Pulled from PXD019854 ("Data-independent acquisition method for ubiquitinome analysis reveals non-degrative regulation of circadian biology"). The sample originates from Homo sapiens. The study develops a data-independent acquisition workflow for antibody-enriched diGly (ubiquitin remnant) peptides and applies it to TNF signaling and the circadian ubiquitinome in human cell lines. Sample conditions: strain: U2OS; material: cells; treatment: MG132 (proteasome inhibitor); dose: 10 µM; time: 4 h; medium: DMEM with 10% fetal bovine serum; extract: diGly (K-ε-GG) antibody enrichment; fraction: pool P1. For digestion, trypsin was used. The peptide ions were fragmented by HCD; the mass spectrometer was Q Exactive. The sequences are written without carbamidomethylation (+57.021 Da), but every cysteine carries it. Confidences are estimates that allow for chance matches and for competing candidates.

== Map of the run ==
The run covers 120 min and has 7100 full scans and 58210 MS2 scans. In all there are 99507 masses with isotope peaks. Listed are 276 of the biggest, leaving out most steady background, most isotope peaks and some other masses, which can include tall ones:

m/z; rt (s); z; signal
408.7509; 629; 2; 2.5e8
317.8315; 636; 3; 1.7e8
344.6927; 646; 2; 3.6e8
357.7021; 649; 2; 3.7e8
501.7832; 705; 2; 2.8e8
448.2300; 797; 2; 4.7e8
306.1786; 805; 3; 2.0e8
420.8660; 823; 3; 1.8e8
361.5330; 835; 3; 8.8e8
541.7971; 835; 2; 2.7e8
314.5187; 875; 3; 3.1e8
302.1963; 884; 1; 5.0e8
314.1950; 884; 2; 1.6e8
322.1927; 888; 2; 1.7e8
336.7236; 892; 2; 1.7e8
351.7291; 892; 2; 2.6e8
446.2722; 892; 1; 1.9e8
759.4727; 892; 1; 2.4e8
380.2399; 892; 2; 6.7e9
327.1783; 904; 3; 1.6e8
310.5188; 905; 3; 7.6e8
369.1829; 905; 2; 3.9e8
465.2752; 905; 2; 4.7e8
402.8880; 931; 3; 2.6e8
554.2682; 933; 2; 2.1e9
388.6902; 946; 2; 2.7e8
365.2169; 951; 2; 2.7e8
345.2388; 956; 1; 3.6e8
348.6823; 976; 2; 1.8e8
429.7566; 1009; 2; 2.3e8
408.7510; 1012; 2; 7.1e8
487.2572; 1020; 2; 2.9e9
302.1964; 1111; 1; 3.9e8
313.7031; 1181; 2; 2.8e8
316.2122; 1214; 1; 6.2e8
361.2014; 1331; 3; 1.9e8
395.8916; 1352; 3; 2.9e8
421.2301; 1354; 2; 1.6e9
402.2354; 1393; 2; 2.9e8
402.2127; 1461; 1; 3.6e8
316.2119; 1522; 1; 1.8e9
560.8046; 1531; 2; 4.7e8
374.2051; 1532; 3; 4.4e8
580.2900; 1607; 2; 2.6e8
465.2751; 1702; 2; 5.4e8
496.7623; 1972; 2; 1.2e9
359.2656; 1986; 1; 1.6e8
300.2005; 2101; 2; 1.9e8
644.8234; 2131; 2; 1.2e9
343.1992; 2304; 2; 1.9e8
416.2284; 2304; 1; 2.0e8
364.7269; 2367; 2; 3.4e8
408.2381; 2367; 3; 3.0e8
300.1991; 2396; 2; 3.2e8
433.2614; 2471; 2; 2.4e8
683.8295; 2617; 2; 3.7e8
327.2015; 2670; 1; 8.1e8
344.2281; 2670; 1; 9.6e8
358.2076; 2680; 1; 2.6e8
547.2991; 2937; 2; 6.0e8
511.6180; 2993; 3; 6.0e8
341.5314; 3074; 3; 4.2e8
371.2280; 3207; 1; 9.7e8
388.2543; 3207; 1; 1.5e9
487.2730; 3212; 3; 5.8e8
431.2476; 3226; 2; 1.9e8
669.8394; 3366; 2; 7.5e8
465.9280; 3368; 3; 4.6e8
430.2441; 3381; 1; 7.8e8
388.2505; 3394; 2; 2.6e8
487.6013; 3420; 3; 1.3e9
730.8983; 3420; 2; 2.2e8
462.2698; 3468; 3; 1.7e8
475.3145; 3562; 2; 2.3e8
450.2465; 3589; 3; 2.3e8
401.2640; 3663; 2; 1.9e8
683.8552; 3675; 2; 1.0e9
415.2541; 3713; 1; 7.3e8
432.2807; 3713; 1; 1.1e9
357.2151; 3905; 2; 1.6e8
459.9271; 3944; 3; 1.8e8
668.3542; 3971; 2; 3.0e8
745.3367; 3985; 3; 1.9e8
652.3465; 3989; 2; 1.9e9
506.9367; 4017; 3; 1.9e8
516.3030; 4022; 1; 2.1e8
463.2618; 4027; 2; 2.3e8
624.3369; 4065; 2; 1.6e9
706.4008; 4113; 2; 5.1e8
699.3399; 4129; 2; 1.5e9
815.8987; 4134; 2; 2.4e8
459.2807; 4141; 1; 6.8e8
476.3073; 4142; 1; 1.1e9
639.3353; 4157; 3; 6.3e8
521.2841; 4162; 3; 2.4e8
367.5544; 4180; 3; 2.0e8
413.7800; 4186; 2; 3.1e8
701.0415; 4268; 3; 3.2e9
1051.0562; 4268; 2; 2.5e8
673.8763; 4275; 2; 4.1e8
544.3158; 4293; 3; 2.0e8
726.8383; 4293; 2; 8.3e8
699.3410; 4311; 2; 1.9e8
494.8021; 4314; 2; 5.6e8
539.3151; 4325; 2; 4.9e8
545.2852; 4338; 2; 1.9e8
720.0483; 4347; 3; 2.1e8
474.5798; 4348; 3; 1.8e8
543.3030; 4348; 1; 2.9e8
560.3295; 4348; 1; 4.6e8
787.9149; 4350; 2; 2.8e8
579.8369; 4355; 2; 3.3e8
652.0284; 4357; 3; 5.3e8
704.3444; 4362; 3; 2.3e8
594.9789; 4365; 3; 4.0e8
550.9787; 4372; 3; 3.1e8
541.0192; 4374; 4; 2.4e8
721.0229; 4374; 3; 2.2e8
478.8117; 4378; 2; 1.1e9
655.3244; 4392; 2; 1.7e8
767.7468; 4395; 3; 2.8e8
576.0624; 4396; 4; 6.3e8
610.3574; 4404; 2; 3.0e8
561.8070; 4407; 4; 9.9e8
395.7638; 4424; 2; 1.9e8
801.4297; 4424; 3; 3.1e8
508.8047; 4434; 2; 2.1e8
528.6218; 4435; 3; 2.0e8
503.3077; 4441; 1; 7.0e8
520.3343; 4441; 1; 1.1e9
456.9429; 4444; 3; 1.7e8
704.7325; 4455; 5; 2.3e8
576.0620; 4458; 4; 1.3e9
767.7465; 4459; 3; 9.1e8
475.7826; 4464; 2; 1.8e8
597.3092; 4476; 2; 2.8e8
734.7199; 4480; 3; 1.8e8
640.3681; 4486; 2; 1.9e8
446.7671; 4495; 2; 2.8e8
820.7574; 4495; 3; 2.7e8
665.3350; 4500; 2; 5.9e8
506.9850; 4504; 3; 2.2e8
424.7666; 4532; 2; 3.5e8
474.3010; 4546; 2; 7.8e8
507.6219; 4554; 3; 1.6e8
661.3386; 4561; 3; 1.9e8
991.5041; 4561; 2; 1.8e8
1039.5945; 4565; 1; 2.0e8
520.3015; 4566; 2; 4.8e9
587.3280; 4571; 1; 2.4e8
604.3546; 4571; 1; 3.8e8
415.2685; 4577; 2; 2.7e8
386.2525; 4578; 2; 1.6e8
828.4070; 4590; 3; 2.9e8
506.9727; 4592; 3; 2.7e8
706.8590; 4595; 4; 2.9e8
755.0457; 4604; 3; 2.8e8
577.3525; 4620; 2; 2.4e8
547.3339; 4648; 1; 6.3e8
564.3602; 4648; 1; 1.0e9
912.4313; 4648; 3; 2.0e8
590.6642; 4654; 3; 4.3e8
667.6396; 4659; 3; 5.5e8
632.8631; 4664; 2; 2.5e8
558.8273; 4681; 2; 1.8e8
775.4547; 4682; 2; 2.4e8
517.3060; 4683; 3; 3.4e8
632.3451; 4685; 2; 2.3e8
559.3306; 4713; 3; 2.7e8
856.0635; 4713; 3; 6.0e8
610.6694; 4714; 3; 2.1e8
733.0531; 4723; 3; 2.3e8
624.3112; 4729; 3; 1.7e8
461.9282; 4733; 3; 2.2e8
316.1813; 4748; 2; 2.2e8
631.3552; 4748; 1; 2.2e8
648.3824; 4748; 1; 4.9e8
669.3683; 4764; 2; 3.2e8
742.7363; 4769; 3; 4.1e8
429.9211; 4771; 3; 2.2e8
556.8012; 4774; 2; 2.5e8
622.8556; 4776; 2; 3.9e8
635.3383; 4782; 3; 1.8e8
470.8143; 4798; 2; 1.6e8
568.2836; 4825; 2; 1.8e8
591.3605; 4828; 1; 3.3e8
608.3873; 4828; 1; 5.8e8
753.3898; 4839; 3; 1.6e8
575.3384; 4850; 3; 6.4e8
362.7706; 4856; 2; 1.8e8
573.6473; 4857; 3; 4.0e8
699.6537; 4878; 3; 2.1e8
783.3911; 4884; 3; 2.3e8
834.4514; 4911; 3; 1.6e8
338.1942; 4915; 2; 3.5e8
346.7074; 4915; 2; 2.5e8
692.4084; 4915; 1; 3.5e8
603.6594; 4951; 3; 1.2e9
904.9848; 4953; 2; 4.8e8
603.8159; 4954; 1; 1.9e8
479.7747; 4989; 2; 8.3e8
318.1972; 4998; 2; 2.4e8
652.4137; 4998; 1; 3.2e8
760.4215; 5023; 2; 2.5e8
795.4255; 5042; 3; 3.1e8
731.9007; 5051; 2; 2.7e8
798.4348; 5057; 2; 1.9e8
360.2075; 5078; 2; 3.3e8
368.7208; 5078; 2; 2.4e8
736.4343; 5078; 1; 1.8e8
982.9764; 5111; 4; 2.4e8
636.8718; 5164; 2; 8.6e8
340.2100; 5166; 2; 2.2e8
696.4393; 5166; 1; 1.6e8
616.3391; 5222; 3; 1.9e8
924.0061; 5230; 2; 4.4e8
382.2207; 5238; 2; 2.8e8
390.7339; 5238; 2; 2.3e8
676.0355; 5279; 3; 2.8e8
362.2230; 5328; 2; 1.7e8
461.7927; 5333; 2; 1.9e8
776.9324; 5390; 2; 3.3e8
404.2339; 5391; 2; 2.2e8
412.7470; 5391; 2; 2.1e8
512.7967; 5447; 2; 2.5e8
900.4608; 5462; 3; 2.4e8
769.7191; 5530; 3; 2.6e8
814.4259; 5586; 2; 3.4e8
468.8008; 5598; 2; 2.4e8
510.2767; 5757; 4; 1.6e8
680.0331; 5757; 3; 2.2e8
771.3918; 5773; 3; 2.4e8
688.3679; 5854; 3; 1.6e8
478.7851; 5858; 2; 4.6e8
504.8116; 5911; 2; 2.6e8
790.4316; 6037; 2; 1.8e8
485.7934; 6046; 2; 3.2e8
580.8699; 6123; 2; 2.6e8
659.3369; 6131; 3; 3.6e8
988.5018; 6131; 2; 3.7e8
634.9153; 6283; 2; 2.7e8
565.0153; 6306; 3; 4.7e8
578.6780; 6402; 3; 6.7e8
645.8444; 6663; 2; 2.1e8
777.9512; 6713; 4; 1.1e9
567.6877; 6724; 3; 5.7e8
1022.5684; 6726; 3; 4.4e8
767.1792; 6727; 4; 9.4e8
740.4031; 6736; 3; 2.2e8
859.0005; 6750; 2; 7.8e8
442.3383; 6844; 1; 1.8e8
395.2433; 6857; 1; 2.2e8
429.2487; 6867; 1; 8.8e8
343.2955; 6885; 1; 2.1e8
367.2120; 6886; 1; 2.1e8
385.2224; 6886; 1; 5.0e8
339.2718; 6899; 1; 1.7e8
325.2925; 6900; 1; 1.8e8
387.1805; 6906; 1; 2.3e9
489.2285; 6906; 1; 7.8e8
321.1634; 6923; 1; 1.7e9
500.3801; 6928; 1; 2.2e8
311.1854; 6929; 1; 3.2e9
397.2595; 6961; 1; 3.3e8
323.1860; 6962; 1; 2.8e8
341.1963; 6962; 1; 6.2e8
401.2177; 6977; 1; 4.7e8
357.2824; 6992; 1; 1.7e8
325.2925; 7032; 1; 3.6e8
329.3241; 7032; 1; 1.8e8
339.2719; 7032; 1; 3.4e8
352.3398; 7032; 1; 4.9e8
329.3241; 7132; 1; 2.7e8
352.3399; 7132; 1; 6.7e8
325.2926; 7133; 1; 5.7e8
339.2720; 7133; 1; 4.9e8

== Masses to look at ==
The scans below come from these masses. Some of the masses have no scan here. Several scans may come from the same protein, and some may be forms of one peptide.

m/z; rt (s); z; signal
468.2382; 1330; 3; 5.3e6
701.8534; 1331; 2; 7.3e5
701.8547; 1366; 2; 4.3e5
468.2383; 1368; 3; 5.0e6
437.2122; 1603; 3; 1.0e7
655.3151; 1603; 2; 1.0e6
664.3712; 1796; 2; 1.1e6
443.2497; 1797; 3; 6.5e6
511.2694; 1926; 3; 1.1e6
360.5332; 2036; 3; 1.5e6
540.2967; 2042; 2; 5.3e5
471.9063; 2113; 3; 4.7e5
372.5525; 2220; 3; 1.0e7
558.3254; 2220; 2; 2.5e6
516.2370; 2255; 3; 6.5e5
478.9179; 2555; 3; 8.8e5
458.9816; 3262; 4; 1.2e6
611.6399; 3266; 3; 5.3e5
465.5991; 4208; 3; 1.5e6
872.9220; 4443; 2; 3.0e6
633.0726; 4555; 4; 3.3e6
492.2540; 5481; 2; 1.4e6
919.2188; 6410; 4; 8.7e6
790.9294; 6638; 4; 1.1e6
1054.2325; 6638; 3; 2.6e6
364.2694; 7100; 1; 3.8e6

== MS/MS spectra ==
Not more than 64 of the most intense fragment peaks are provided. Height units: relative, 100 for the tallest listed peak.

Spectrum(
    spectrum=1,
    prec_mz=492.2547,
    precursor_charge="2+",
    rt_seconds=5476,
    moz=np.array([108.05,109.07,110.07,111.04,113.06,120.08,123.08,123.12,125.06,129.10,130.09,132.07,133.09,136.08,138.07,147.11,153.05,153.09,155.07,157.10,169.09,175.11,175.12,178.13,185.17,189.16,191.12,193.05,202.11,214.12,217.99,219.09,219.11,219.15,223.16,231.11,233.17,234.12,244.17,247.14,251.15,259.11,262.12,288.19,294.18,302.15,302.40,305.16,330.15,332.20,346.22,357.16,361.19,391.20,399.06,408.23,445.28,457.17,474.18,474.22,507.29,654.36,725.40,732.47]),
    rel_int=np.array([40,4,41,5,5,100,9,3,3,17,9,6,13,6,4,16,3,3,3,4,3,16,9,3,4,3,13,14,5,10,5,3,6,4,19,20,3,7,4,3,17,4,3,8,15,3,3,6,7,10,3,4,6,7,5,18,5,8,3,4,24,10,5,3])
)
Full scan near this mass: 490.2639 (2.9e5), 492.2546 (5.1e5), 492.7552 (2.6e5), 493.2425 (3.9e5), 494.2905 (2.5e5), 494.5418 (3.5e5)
Putative IDs:
1. (-17.03)-QFAFVNFK [0.99]
Source protein: RNA-binding protein 7 (RBM7, Q9Y580)
Peak labels:
mz,ion
120.08,immonium F
129.10,y1-H2O
130.09,y1-NH3
147.11,y1
231.11,a2
259.11,b2
294.18,y2
302.15,a3
330.15,b3
361.19,FVN internal
391.20,y3-NH3
408.23,y3
507.29,y4
654.36,y5
725.40,y6

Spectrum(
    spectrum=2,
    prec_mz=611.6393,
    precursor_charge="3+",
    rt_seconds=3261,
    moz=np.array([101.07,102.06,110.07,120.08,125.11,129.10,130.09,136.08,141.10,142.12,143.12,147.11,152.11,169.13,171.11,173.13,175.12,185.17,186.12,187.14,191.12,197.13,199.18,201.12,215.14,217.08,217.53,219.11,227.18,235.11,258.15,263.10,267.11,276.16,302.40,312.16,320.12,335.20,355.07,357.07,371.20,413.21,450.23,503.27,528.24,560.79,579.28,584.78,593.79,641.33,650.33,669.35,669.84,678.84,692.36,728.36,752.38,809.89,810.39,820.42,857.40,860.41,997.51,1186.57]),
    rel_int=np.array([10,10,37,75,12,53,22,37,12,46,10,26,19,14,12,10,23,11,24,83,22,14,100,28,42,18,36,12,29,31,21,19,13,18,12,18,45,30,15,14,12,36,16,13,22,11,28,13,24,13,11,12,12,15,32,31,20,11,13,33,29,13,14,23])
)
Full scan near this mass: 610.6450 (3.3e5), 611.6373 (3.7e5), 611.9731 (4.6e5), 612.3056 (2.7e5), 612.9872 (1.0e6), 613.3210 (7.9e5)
Putative IDs:
1. LTDFGLSK(+114.04)ESIDHEK [0.99]
Source protein: Ribosomal protein S6 kinase alpha-3 (RPS6KA3, P51812)
Peak labels:
mz,ion
102.06,immonium E
110.07,immonium H
120.08,immonium F
129.10,y1-H2O
130.09,y1-NH3
143.12,GL-CO internal
147.11,y1
171.11,GL internal
173.13,LS-CO internal
187.14,a2
197.13,b2-H2O
201.12,LS internal
215.14,b2
217.08,TD internal
235.11,DF-CO internal
258.15,y2-H2O
263.10,DF internal
267.11,HE internal
276.16,y2
312.16,b3-H2O
320.12,DFG internal
413.21,y3
528.24,y4
584.78,y9-H2O++
593.79,y9++
641.33,y5
650.33,y10++
669.84,y11-H2O++
678.84,y11++
728.36,y6
752.38,y12++
809.89,y13++
810.39,y13++ iso1
857.40,y7
860.41,y14++
1186.57,y9

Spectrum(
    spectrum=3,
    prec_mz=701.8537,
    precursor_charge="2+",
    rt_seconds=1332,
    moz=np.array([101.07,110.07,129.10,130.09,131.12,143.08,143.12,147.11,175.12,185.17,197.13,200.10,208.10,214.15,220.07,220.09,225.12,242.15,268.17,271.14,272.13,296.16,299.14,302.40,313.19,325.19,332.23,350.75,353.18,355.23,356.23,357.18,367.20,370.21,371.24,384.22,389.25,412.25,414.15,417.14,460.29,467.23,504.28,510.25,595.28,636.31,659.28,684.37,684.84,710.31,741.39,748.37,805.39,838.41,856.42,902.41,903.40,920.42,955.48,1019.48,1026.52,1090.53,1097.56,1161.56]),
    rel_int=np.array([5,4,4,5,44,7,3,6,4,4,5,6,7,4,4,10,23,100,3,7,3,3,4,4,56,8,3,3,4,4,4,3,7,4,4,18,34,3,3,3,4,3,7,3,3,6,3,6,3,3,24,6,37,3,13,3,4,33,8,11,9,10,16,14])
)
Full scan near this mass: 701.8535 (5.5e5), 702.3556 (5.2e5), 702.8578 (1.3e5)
Putative IDs:
1. LQAAVDGPM(+15.99)DK(+114.04)K [0.99]
Source protein: B-cell receptor-associated protein 31 (BCAP31, P51572)
Peak labels:
mz,ion
101.07,immonium Q
129.10,y1-H2O
130.09,y1-NH3
143.08,AA internal
147.11,y1
200.10,QA internal
214.15,a2
225.12,b2-NH3
242.15,b2
271.14,QAA internal
272.13,VDG internal
296.16,b3-NH3
313.19,b3
356.23,a4
357.18,AAVD internal
367.20,b4-NH3
370.21,QAAV internal
371.24,y2-H2O
384.22,b4
389.25,y2
417.14,DGPM(+15.99) internal
504.28,y3
510.25,y8++
636.31,y11-H2O++
684.37,y5-CH4SO
741.39,y6-CH4SO
748.37,y5
805.39,y6
856.42,y7-CH4SO
902.41,y7-H2O
920.42,y7
955.48,y8-CH4SO
1019.48,y8
1026.52,y9-CH4SO
1090.53,y9
1097.56,y10-CH4SO
1161.56,y10

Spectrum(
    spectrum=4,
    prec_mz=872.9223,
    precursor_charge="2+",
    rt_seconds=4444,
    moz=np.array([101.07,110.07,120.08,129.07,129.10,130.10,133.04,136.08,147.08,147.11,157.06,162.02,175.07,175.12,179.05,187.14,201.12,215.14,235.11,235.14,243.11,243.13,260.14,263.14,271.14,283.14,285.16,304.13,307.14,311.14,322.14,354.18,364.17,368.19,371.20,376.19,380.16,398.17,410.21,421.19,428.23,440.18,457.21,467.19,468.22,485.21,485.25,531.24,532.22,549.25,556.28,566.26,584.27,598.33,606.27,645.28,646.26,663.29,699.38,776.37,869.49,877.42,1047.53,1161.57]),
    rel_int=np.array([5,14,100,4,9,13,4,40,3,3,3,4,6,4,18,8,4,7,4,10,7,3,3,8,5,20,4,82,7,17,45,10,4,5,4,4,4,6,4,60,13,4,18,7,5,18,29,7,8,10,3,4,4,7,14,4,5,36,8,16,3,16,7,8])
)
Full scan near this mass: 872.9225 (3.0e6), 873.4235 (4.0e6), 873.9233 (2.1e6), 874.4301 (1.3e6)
Putative IDs:
1. SSFYVNGLTLGGQK(+114.04)C [0.99]
Source protein: Profilin-1 (PFN1, P07737)
Peak labels:
mz,ion
101.07,immonium Q
120.08,immonium F
133.04,immonium C(cam)
136.08,immonium Y
147.08,a2
157.06,b2-H2O
175.07,b2
179.05,y1
187.14,LT-CO internal
215.14,LT internal
235.11,SF internal
235.14,YV-CO internal
243.11,GGQ internal
263.14,YV internal
271.14,VNG internal
283.14,FY-CO internal
285.16,NGL internal
304.13,b3-H2O
311.14,FY internal
322.14,b3
371.20,QK(+114.04) internal
380.16,SFY-H2O internal
398.17,SFY internal
410.21,FYV internal
421.19,y2
428.23,GQK(+114.04) internal
457.21,a4
467.19,b4-H2O
485.21,b4
485.25,GGQK(+114.04) internal
531.24,y3-H2O
532.22,y3-NH3
549.25,y3
556.28,a5
566.26,b5-H2O
584.27,b5
606.27,y4
646.26,y5-NH3
663.29,y5
776.37,y6
877.42,y7
1047.53,y9
1161.57,y10

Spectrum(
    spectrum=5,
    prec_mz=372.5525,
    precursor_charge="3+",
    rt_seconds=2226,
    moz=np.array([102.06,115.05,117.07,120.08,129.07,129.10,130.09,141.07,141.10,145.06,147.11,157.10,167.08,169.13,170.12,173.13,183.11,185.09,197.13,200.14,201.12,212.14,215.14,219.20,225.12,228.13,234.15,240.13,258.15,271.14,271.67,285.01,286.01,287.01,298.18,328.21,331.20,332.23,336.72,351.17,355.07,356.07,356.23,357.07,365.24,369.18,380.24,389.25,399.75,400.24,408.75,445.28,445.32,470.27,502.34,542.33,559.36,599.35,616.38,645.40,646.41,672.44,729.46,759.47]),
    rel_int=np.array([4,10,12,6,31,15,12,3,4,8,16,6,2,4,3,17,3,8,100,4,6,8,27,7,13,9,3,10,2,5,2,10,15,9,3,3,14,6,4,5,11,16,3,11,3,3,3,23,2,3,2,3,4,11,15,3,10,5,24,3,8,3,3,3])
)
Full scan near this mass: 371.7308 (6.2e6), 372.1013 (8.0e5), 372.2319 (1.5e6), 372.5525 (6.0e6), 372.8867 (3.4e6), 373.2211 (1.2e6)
Putative IDs:
1. EIGSINLK(+114.04)K [0.99]
Source protein: Translocation protein SEC63 homolog (SEC63, Q9UGP8)
Peak labels:
mz,ion
102.06,a1
129.10,y1-H2O
130.09,y1-NH3
147.11,y1
215.14,a2
225.12,b2-H2O
240.13,IGS-H2O internal
258.15,IGS internal
365.24,y5++
369.18,b4-H2O
389.25,y2
399.75,y6-H2O++
400.24,y6-NH3++
408.75,y6++
470.27,NLK(+114.04) internal
502.34,y3
599.35,y4-NH3
616.38,y4
729.46,y5

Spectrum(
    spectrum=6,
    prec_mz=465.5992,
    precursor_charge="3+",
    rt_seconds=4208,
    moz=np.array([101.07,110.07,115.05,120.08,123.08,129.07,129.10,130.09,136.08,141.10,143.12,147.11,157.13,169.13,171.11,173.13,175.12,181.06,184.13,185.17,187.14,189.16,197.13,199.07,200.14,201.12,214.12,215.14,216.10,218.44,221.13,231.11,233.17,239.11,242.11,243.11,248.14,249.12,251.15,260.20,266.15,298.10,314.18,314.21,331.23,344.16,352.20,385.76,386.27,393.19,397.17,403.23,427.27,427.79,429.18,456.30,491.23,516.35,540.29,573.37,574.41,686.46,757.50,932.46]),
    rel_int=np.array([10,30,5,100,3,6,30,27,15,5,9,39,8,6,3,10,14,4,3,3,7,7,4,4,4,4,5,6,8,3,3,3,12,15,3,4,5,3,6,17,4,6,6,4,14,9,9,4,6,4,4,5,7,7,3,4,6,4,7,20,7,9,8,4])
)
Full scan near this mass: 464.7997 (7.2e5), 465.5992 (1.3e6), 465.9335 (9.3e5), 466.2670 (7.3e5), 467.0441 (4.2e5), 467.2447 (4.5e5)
Putative IDs:
1. TNQFFAIK(+114.04)ALK [0.99]
Source protein: Protein kinase C theta type (PRKCQ, Q04759)
Peak labels:
mz,ion
101.07,immonium Q
120.08,immonium F
129.10,y1-H2O
130.09,y1-NH3
147.11,y1
199.07,b2-NH3
216.10,b2
243.11,NQ internal
260.20,y2
314.18,K(+114.04)A internal
314.21,y3-NH3
331.23,y3
344.16,b3
427.27,AIK(+114.04) internal
491.23,b4
573.37,y4
686.46,y5
757.50,y6

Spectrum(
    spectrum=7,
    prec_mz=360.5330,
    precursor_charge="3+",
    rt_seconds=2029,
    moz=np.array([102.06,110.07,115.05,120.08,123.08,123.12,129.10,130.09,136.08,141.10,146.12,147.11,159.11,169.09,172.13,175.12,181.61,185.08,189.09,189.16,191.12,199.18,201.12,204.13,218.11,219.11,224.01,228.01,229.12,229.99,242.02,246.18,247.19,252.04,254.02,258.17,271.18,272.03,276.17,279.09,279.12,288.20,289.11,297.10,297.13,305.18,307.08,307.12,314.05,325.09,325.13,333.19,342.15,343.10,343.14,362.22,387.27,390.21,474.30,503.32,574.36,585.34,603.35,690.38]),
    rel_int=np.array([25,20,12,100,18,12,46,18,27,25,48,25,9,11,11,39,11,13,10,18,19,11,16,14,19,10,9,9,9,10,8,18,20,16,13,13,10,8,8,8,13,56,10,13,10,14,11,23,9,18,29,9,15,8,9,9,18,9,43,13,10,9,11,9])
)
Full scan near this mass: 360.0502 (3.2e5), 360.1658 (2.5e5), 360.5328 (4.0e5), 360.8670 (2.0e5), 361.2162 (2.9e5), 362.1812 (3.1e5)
Putative IDs:
1. K(+114.04)FSESVLR [0.99]
Source protein: Chromobox protein homolog 6 (CBX6, O95503)
Peak labels:
mz,ion
102.06,immonium E
120.08,immonium F
175.12,y1
271.18,y2-NH3
288.20,y2
362.22,a2
387.27,y3
390.21,b2
474.30,y4
585.34,y5-H2O
603.35,y5
690.38,y6

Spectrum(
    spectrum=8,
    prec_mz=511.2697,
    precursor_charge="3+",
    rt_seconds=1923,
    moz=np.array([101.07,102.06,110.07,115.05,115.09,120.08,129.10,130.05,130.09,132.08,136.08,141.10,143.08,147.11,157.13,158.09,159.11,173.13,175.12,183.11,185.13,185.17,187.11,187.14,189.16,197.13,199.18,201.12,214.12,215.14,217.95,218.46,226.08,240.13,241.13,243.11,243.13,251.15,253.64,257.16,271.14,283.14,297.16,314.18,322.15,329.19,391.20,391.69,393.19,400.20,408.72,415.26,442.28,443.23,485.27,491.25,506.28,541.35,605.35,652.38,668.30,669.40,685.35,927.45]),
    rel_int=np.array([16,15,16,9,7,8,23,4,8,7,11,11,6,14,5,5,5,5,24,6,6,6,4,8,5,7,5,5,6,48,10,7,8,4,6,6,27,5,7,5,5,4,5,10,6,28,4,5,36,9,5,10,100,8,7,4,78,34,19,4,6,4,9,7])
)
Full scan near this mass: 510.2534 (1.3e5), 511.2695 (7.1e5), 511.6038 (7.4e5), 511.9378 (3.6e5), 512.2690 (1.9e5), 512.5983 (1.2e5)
Putative IDs:
1. LEK(+114.04)AENQVLAM(+15.99)R [0.99]
Source protein: B-cell receptor-associated protein 31 (BCAP31, P51572)
Peak labels:
mz,ion
101.07,immonium Q
102.06,immonium E
158.09,y1-NH3
175.12,y1
215.14,a2
243.13,b2
253.64,y4++
322.15,y2
329.19,y3-CH4SO
391.20,b6-H2O++
391.69,b6-NH3++
393.19,y3
400.20,b6++
442.28,y4-CH4SO
443.23,EK(+114.04)A internal
485.27,b3
506.28,y4
541.35,y5-CH4SO
605.35,y5
669.40,y6-CH4SO
685.35,b5
927.45,b7

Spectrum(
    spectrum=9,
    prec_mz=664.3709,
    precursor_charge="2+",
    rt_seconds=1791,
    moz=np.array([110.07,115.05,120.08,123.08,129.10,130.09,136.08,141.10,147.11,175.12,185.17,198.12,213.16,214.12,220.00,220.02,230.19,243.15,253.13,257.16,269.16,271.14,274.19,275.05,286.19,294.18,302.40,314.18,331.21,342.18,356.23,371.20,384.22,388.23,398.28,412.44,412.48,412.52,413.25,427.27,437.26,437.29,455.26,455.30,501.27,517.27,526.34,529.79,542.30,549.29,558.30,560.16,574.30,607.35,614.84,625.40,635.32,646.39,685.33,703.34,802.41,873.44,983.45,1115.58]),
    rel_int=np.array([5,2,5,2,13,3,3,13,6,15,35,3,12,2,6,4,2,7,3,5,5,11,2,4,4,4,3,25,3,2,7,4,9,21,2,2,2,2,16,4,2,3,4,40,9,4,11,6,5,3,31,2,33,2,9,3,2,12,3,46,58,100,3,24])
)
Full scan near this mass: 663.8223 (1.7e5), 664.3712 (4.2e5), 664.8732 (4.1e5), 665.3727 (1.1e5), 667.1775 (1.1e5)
Putative IDs:
1. VLK(+114.04)AVEGEGGVR [0.99]
Source protein: Meckelin (TMEM67, Q5HYA8)
Peak labels:
mz,ion
115.05,GG internal
175.12,y1
185.17,a2
213.16,b2
214.12,GGV internal
257.16,y2-NH3
274.19,y2
314.18,y3-NH3
331.21,y3
356.23,LK(+114.04) internal
371.20,y4-NH3
388.23,y4
413.25,K(+114.04)AV internal
427.27,LK(+114.04)A internal
437.29,b3-H2O
455.30,b3
517.27,y5
526.34,b4
542.30,K(+114.04)AVE internal
549.29,y10-H2O++
558.30,y10++
574.30,y6
614.84,y11++
625.40,b5
685.33,y7-H2O
703.34,y7
802.41,y8
873.44,y9
1115.58,y10

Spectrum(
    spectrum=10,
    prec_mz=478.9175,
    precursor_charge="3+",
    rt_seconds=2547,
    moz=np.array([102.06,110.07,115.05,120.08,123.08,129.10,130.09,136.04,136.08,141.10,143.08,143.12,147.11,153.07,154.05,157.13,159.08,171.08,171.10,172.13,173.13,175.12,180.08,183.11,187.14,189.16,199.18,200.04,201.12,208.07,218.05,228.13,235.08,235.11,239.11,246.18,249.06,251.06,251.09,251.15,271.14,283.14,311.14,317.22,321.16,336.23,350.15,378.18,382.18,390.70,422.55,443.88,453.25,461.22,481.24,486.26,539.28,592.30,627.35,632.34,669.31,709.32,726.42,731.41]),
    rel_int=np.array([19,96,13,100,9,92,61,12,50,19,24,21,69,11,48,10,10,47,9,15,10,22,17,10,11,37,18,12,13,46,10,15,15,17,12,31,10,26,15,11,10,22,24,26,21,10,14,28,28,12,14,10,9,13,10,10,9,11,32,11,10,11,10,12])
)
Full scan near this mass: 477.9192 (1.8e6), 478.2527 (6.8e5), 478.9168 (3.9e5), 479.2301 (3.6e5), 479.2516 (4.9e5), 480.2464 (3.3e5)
Putative IDs:
1. HK(+114.04)AEEVFYAVK [0.98]
Source protein: Serine/threonine-protein kinase Sgk1 (SGK1, O00141)
Peak labels:
mz,ion
102.06,immonium E
110.07,immonium H
120.08,immonium F
129.10,y1-H2O
130.09,y1-NH3
136.08,immonium Y
147.11,y1
246.18,y2
317.22,y3
382.18,FYA internal
481.24,VFYA internal
627.35,y5
709.32,b5
726.42,y6

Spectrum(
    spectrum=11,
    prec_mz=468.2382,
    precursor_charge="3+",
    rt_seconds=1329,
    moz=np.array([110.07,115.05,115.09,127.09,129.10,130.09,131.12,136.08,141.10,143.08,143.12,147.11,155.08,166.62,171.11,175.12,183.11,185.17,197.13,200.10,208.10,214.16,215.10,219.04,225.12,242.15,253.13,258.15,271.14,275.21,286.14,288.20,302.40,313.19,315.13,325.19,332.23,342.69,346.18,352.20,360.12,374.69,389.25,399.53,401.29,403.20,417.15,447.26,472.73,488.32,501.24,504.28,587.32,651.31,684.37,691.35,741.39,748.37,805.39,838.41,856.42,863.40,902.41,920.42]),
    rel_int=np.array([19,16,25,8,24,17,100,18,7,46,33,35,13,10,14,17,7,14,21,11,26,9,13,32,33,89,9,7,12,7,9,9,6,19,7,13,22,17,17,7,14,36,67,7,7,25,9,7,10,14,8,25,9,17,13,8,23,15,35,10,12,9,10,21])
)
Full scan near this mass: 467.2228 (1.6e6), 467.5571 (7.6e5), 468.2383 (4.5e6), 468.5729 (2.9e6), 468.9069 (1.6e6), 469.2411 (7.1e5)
The same neutral mass as scan 3, at another charge and at about the same time. The peaks in common include scan 3's b2, b3, y1, y2, y3, y5, y6 and y7.
Putative IDs:
1. LQAAVDGPM(+15.99)DK(+114.04)K [0.99]
Source protein: B-cell receptor-associated protein 31 (BCAP31, P51572)
Peak labels:
mz,ion
129.10,y1-H2O
130.09,y1-NH3
147.11,y1
214.16,a2
225.12,b2-NH3
242.15,b2
271.14,QAA internal
286.14,AVD internal
313.19,b3
342.69,y5-CH4SO++
360.12,PM(+15.99)D internal
374.69,y5++
389.25,y2
403.20,y6++
417.15,DGPM(+15.99) internal
501.24,y8-H2O++
504.28,y3
587.32,y4-CH4SO
651.31,y4
684.37,y5-CH4SO
741.39,y6-CH4SO
748.37,y5
805.39,y6
856.42,y7-CH4SO
902.41,y7-H2O
920.42,y7

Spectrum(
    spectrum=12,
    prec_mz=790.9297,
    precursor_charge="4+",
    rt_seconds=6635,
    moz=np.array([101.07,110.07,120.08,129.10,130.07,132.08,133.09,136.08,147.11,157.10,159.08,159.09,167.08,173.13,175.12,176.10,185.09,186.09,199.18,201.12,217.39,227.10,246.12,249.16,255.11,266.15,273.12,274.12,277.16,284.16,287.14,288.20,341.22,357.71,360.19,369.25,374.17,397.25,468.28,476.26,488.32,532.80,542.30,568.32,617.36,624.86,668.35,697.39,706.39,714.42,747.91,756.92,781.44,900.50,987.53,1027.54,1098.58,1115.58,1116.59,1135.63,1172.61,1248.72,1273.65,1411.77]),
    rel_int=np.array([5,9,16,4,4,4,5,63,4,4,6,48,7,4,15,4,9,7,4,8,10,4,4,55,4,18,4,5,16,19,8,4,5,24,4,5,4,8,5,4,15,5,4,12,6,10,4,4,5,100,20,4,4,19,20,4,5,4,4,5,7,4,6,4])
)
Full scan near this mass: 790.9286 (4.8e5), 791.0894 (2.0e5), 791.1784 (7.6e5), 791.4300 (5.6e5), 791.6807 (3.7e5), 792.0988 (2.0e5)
Putative IDs:
1. YLPSVIAGAAFHLALYTVTGQSWPESLIR [0.90]
Source protein: Cyclin-A2 (CCNA2, P20248)
Peak labels:
mz,ion
101.07,immonium Q
110.07,immonium H
120.08,immonium F
136.08,immonium Y
157.10,PS-CO internal
159.08,TG internal
159.09,immonium W
167.08,PS-H2O internal
173.13,TV-CO internal
175.12,y1
185.09,PS internal
186.09,GQ internal
201.12,TV internal
227.10,PE internal
246.12,SW-CO internal
249.16,a2
255.11,GQS-H2O internal
266.15,PSV-H2O internal
273.12,GQS internal
274.12,SW internal
277.16,b2
284.16,PSV internal
287.14,TGQ internal
288.20,y2
341.22,VIAG internal
357.71,y6++
374.17,TGQS internal
397.25,LPSV internal
468.28,PSVIA internal
488.32,y4
542.30,b5-H2O
617.36,y5
697.39,y6-NH3
706.39,b14++
714.42,y6
900.50,y7
987.53,y8
1027.54,y18-NH3++
1115.58,y9
1116.59,y9 iso1
1172.61,y10
1273.65,y11
1411.77,b14

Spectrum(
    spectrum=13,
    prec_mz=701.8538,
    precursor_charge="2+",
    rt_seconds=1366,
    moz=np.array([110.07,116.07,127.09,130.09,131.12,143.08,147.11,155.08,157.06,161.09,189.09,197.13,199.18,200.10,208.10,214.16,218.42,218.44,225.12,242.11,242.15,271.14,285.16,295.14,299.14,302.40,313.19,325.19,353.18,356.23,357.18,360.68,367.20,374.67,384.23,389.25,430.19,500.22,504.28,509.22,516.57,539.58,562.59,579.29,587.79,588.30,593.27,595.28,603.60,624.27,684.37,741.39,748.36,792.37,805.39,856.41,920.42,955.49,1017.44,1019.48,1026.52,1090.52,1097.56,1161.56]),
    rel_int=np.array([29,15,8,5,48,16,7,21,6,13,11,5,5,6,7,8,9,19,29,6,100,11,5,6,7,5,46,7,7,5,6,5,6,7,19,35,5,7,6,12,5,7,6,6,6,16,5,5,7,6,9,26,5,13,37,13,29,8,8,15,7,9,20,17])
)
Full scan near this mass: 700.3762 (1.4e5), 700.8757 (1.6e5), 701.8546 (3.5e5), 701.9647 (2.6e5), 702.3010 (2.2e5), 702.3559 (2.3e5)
The same precursor as scan 3. Recurring here: that scan's y1, y2, y3, y6, y7, y8, y9 and y10.
Putative IDs:
1. LQAAVDGPM(+15.99)DK(+114.04)K [0.98]
Source protein: B-cell receptor-associated protein 31 (BCAP31, P51572)
Peak labels:
mz,ion
127.09,GP-CO internal
130.09,y1-NH3
143.08,AA internal
147.11,y1
155.08,GP internal
200.10,QA internal
214.16,a2
225.12,b2-NH3
242.15,b2
271.14,QAA internal
313.19,b3
356.23,a4
357.18,AAVD internal
367.20,b4-NH3
384.23,b4
389.25,y2
504.28,y3
684.37,y5-CH4SO
741.39,y6-CH4SO
805.39,y6
920.42,y7
955.49,y8-CH4SO
1019.48,y8
1026.52,y9-CH4SO
1090.52,y9
1097.56,y10-CH4SO
1161.56,y10

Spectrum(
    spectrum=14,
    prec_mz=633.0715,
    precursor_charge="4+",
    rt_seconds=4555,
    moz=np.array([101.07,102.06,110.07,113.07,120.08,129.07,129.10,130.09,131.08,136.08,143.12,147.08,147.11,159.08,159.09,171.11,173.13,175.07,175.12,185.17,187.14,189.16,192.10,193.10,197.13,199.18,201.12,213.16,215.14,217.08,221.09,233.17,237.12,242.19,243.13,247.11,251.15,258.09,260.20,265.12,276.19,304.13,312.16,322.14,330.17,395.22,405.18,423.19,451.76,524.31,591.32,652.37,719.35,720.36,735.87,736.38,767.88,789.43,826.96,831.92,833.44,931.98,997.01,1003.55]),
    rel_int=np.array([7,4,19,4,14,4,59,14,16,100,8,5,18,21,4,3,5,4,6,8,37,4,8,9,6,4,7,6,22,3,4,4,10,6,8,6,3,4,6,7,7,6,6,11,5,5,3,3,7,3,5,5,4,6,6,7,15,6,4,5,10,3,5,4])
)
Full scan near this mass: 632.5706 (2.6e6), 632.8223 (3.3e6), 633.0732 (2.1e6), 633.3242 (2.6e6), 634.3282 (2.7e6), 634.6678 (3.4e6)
Putative IDs:
1. TGYTLESLKPCLM(+15.99)DLHQTYLK via the M+2 peak [0.99]
Source protein: Cyclin-A2 (CCNA2, P20248)
Peak labels:
mz,ion
101.07,immonium Q
102.06,immonium E
110.07,immonium H
129.10,y1-H2O
130.09,y1-NH3
131.08,a2
136.08,immonium Y
147.11,y1
159.08,b2
173.13,SL-CO internal
187.14,TL-CO internal
193.10,GY-CO internal
197.13,TL-H2O internal
201.12,SL internal
215.14,TL internal
217.08,ES internal
221.09,GY internal
237.12,YT-CO internal
242.19,y2-H2O
243.13,LE internal
247.11,YT-H2O internal
251.15,LH internal
258.09,PC internal
260.20,y2
265.12,YT internal
304.13,b3-H2O
312.16,LES-H2O internal
322.14,b3
330.17,LES internal
395.22,y6++
405.18,b4-H2O
423.19,b4
451.76,y7++
524.31,y4
652.37,y5
719.35,y11++
735.87,y12-CH4SO++
736.38,y12-CH4SO++ iso1
767.88,y12++
789.43,y6
831.92,y13++
931.98,y15++

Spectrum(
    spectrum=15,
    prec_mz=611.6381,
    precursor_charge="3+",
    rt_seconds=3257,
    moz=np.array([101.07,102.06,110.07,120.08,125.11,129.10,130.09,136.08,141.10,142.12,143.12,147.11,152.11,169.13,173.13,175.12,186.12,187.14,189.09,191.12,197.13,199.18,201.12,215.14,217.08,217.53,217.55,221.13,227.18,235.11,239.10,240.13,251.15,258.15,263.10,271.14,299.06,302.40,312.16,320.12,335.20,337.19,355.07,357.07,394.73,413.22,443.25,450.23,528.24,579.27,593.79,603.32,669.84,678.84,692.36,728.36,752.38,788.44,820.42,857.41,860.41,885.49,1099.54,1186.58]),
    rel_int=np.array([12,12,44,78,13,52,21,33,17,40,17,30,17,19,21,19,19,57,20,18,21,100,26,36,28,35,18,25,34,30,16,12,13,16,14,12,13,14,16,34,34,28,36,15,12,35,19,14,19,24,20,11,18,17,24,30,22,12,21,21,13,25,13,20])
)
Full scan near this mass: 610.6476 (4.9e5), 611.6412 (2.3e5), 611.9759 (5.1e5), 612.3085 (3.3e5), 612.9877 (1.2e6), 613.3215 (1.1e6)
Same precursor as scan 2 and at about the same time. Shared peaks include that scan's y4, y6, y7, y9, y9++, y11++, y12++ and y14++.
Putative IDs:
1. LTDFGLSK(+114.04)ESIDHEK [0.99]
Source protein: Ribosomal protein S6 kinase alpha-3 (RPS6KA3, P51812)
Peak labels:
mz,ion
102.06,immonium E
110.07,immonium H
120.08,immonium F
129.10,y1-H2O
130.09,y1-NH3
147.11,y1
187.14,a2
197.13,b2-H2O
215.14,b2
258.15,y2-H2O
312.16,b3-H2O
320.12,DFG internal
413.22,y3
528.24,y4
593.79,y9++
669.84,y11-H2O++
678.84,y11++
728.36,y6
752.38,y12++
857.41,y7
860.41,y14++
1099.54,y8
1186.58,y9

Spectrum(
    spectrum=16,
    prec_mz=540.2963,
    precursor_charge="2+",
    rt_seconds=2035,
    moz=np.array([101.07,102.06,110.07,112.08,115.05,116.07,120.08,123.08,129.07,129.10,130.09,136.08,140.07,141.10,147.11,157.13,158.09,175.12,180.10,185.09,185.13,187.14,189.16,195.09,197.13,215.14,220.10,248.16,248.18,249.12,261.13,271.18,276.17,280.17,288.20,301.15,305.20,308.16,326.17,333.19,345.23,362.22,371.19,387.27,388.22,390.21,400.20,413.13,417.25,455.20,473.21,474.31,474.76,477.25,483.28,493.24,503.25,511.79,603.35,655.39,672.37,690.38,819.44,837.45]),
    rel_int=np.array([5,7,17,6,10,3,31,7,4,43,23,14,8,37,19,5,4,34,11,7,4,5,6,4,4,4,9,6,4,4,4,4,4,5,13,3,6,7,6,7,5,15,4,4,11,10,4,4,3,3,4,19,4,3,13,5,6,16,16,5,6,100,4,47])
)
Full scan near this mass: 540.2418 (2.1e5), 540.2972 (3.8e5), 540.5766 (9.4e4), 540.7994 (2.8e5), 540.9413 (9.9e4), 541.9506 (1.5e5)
Same neutral mass as scan 7, in a different charge state and at about the same time. Recurring here: that scan's b2, y1, y2, y3, y4, y5 and y6.
Putative IDs:
1. K(+114.04)FSESVLR [0.99]
Source protein: Chromobox protein homolog 6 (CBX6, O95503)
Peak labels:
mz,ion
102.06,immonium E
120.08,immonium F
158.09,y1-NH3
175.12,y1
271.18,y2-NH3
288.20,y2
362.22,a2
387.27,y3
390.21,b2
474.31,y4
477.25,b3
603.35,y5
672.37,y6-H2O
690.38,y6
819.44,y7-H2O
837.45,y7

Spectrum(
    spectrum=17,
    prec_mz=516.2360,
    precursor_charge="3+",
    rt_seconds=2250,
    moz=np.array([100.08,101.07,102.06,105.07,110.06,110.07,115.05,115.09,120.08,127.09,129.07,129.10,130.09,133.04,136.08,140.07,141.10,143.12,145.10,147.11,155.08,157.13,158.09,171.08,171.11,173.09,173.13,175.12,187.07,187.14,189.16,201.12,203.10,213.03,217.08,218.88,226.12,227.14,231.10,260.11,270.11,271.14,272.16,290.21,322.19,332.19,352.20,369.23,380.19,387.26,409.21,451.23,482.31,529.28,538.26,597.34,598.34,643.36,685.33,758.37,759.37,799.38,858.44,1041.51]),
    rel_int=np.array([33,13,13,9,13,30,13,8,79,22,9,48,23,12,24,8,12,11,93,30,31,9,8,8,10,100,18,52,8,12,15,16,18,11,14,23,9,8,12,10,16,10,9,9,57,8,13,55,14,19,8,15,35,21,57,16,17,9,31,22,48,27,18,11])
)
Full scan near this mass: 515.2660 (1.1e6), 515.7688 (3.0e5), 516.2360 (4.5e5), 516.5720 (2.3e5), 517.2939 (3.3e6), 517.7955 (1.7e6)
Putative IDs:
1. ATDAM(+15.99)K(+114.04)NFSEFR [0.99]
Source protein: Leucine-rich repeat serine/threonine-protein kinase 1 (LRRK1, Q38SD2)
Peak labels:
mz,ion
102.06,immonium E
120.08,immonium F
145.10,a2
155.08,b2-H2O
158.09,y1-NH3
173.09,b2
175.12,y1
187.07,DA internal
217.08,TD internal
226.12,y3++
270.11,b3-H2O
322.19,y2
451.23,y3
538.26,y4
685.33,y5
799.38,y6
1041.51,y7
Apparently also in the isolation window: TAVCDIPPR, charge 2, m/z 514.76; its peaks: b3 272.16, y3 369.23, y4 482.31, y5 597.34

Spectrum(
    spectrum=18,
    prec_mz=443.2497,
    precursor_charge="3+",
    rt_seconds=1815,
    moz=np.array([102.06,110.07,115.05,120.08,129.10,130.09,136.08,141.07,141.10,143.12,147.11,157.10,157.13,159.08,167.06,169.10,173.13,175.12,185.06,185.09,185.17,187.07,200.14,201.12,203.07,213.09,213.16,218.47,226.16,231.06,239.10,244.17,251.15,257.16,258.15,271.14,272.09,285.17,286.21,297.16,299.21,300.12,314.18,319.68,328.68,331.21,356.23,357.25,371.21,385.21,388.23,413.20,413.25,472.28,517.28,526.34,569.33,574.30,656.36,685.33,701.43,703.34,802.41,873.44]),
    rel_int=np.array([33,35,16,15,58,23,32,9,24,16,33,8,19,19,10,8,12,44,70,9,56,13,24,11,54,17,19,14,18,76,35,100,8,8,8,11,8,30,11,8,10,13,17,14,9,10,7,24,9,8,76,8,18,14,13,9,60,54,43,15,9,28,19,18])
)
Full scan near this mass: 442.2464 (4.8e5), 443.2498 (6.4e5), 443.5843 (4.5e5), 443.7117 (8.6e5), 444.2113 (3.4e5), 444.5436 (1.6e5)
Same neutral mass as scan 9, at another charge and at about the same time. Shared peaks include that scan's y1, y3, y4, y5, y6, y7, y8 and y9.
Putative IDs:
1. VLK(+114.04)AVEGEGGVR [0.99]
Source protein: Meckelin (TMEM67, Q5HYA8)
Peak labels:
mz,ion
102.06,immonium E
175.12,y1
185.17,a2
213.16,b2
257.16,y2-NH3
314.18,y3-NH3
331.21,y3
371.21,y4-NH3
388.23,y4
413.25,K(+114.04)AV internal
517.28,y5
526.34,b4
574.30,y6
685.33,y7-H2O
703.34,y7
802.41,y8
873.44,y9
Apparently also in the isolation window: DDSPDLPK, charge 2, m/z 443.71; its peaks: y1 147.11, b2 231.06, y2 244.17, y3 357.25, y4 472.28, y5 569.33, y6 656.36

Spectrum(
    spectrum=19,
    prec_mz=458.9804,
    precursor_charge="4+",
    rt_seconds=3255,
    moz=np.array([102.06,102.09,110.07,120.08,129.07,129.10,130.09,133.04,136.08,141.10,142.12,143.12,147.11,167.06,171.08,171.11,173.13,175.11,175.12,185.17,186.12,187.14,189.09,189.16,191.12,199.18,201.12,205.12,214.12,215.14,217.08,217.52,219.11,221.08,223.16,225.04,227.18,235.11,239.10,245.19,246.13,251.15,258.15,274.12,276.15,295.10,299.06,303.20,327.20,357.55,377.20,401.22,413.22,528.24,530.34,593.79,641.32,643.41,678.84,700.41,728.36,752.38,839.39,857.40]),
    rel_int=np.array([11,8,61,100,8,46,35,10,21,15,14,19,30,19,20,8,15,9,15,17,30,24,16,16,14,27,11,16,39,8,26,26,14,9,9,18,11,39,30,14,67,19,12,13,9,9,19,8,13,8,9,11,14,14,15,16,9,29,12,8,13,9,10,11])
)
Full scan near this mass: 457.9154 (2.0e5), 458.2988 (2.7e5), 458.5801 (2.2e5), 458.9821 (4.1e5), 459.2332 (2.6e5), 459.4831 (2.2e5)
Same neutral mass as scan 15, at another charge and at about the same time. Recurring here: that scan's y1, y3, y4, y6, y7, y9++, y11++ and y12++.
Putative IDs:
1. LTDFGLSK(+114.04)ESIDHEK [0.99]
Source protein: Ribosomal protein S6 kinase alpha-3 (RPS6KA3, P51812)
Peak labels:
mz,ion
102.06,immonium E
110.07,immonium H
120.08,immonium F
129.10,y1-H2O
130.09,y1-NH3
147.11,y1
187.14,a2
215.14,b2
258.15,y2-H2O
276.15,y2
413.22,y3
528.24,y4
593.79,y9++
641.32,y5
678.84,y11++
728.36,y6
752.38,y12++
839.39,y7-H2O
857.40,y7

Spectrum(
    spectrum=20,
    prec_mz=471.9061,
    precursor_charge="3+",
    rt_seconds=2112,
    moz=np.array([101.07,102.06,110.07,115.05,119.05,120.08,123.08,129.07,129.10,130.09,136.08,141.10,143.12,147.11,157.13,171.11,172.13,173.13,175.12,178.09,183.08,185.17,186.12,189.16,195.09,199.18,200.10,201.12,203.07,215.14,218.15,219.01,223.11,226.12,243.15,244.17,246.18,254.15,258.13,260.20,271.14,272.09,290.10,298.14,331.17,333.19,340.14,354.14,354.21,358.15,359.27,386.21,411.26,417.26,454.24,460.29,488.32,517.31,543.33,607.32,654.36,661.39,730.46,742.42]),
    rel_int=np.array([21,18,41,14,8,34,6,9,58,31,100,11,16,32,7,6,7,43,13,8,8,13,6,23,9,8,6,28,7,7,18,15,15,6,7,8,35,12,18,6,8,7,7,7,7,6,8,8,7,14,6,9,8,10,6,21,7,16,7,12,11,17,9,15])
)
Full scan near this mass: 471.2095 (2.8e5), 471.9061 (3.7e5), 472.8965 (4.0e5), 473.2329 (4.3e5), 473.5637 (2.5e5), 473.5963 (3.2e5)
Putative IDs:
1. YSDSLLQM(+15.99)K(+114.04)AK [0.90]
Source protein: Ras association domain-containing protein 9 (RASSF9, O75901)
Peak labels:
mz,ion
101.07,immonium Q
129.10,y1-H2O
130.09,y1-NH3
136.08,immonium Y
147.11,y1
201.12,y2-NH3
218.15,y2
223.11,a2
272.09,SDS-H2O internal
290.10,SDS internal
460.29,y3
543.33,y4-CH4SO
607.32,y4

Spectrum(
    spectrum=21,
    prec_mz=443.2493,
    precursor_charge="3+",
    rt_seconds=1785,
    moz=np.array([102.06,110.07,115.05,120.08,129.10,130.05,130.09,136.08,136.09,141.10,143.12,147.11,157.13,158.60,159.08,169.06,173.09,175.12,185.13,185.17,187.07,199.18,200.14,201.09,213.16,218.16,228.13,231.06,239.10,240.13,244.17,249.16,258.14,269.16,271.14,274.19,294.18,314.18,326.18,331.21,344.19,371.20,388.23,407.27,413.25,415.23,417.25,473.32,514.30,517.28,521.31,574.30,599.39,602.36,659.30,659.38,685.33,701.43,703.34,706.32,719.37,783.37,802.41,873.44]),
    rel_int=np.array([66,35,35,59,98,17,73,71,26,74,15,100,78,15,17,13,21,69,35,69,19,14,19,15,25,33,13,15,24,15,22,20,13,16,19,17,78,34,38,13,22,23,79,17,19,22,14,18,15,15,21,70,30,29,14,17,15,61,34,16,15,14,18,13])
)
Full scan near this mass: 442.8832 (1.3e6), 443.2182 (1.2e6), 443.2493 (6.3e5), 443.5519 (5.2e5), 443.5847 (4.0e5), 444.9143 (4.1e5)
Same neutral mass as scan 9, in a different charge state and at about the same time. Recurring here: scan 9's y2, y3, y4, y5, y6, y7, y8 and y9.
Putative IDs:
1. VLK(+114.04)AVEGEGGVR [0.99]
Source protein: Meckelin (TMEM67, Q5HYA8)
Peak labels:
mz,ion
102.06,immonium E
175.12,y1
185.17,a2
213.16,b2
274.19,y2
314.18,y3-NH3
331.21,y3
371.20,y4-NH3
388.23,y4
413.25,K(+114.04)AV internal
517.28,y5
574.30,y6
685.33,y7-H2O
703.34,y7
802.41,y8
873.44,y9

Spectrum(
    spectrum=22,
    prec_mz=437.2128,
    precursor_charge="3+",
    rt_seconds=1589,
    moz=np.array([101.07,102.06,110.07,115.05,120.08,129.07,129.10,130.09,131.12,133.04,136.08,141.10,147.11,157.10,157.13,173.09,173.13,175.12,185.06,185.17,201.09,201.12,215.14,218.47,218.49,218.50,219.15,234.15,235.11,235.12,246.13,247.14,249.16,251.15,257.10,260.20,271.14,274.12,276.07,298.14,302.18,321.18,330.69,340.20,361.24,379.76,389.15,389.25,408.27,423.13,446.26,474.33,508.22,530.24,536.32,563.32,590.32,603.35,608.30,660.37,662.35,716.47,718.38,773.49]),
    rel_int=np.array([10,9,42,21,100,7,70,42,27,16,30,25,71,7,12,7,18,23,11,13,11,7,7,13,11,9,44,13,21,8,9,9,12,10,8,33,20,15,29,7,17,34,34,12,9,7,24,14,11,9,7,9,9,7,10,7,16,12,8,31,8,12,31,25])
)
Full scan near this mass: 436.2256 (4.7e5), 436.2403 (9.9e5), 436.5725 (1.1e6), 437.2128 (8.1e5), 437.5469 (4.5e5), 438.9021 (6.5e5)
Putative IDs:
1. LCDFNPK(+114.04)SSK [0.99]
Source protein: Clathrin light chain A (CLTA, P09496) (or a close relative)
Peak labels:
mz,ion
120.08,immonium F
129.10,y1-H2O
130.09,y1-NH3
133.04,immonium C(cam)
147.11,y1
234.15,y2
246.13,a2
274.12,b2
321.18,y3
330.69,y5++
389.15,b3
423.13,CDF internal
563.32,y4
660.37,y5

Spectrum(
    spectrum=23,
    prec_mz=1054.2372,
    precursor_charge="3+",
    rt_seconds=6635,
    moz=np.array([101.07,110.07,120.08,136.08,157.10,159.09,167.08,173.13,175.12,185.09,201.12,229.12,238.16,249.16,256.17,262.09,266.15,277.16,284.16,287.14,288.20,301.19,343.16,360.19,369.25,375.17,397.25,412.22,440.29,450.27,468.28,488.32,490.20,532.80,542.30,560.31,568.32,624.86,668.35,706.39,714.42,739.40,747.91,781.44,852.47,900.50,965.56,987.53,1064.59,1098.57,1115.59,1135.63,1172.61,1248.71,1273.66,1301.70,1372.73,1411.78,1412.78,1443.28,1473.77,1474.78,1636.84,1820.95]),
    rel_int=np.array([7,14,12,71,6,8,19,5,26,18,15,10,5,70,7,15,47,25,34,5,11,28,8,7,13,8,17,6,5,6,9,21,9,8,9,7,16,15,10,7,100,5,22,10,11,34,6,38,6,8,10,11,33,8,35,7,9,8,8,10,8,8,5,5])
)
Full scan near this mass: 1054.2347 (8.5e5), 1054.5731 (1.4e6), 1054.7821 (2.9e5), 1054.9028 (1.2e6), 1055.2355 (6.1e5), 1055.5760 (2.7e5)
Same neutral mass as scan 12, in a different charge state and at about the same time. Recurring here: that scan's y2, y4, y6, y7, y8, y9, y10 and y11.
Putative IDs:
1. YLPSVIAGAAFHLALYTVTGQSWPESLIR [0.99]
Source protein: Cyclin-A2 (CCNA2, P20248)
Peak labels:
mz,ion
101.07,immonium Q
110.07,immonium H
120.08,immonium F
136.08,immonium Y
157.10,PS-CO internal
159.09,immonium W
167.08,PS-H2O internal
173.13,TV-CO internal
175.12,y1
185.09,PS internal
201.12,TV internal
249.16,a2
266.15,PSV-H2O internal
277.16,b2
284.16,PSV internal
287.14,TGQ internal
288.20,y2
397.25,LPSV internal
468.28,PSVIA internal
488.32,y4
542.30,b5-H2O
560.31,b5
706.39,b14++
714.42,y6
900.50,y7
987.53,y8
1115.59,y9
1172.61,y10
1273.66,y11
1372.73,y12
1411.78,b14
1412.78,b14 iso1
1473.77,y13
1474.78,y13 iso1
1636.84,y14
1820.95,y16

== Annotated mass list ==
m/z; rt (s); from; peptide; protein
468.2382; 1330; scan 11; LQAAVDGPM(+15.99)DK(+114.04)K; BCAP31
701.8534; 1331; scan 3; LQAAVDGPM(+15.99)DK(+114.04)K; BCAP31
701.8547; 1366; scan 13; LQAAVDGPM(+15.99)DK(+114.04)K; BCAP31
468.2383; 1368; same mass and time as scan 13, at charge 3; LQAAVDGPM(+15.99)DK(+114.04)K; BCAP31
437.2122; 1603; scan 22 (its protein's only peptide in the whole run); LCDFNPK(+114.04)SSK; CLTA (or a close relative) (rests on one peptide)
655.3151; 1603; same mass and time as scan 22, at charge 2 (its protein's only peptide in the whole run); LCDFNPK(+114.04)SSK; CLTA (or a close relative) (rests on one peptide)
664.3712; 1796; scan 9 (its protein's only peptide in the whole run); VLK(+114.04)AVEGEGGVR; TMEM67 (rests on one peptide)
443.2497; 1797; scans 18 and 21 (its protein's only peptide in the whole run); VLK(+114.04)AVEGEGGVR; TMEM67 (rests on one peptide)
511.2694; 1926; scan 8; LEK(+114.04)AENQVLAM(+15.99)R; BCAP31
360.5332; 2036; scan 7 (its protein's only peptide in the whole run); K(+114.04)FSESVLR; CBX6 (rests on one peptide)
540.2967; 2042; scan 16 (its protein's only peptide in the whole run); K(+114.04)FSESVLR; CBX6 (rests on one peptide)
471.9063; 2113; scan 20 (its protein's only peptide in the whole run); YSDSLLQM(+15.99)K(+114.04)AK; RASSF9 (rests on one peptide)
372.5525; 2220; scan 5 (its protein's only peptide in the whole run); EIGSINLK(+114.04)K; SEC63 (rests on one peptide)
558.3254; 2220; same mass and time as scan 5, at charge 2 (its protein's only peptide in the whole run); EIGSINLK(+114.04)K; SEC63 (rests on one peptide)
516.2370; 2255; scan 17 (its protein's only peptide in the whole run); ATDAM(+15.99)K(+114.04)NFSEFR; LRRK1 (rests on one peptide)
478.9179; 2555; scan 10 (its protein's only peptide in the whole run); HK(+114.04)AEEVFYAVK; SGK1 (rests on one peptide)
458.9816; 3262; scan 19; LTDFGLSK(+114.04)ESIDHEK; RPS6KA3
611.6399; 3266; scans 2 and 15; LTDFGLSK(+114.04)ESIDHEK; RPS6KA3
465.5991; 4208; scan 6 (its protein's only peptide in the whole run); TNQFFAIK(+114.04)ALK; PRKCQ (rests on one peptide)
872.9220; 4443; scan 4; SSFYVNGLTLGGQK(+114.04)C; PFN1
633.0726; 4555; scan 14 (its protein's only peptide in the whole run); TGYTLESLKPCLM(+15.99)DLHQTYLK via the M+2 peak; CCNA2 (rests on one peptide)
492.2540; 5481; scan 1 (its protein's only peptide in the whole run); (-17.03)-QFAFVNFK; RBM7 (rests on one peptide)
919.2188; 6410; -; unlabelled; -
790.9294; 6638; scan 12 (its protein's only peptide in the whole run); YLPSVIAGAAFHLALYTVTGQSWPESLIR; CCNA2 (rests on one peptide)
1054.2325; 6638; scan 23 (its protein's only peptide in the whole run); YLPSVIAGAAFHLALYTVTGQSWPESLIR; CCNA2 (rests on one peptide)
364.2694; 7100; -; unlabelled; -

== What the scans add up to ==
- Scans 3, 8, 11 and 13: 2 peptides of B-cell receptor-associated protein 31 (BCAP31, P51572). These scans cover residues 202-213 and 233-244 of its 246 residues.
- Scans 12, 14 and 23: 2 peptides of Cyclin-A2 (CCNA2, P20248). These scans cover residues 350-378 and 380-400 of its 432 residues.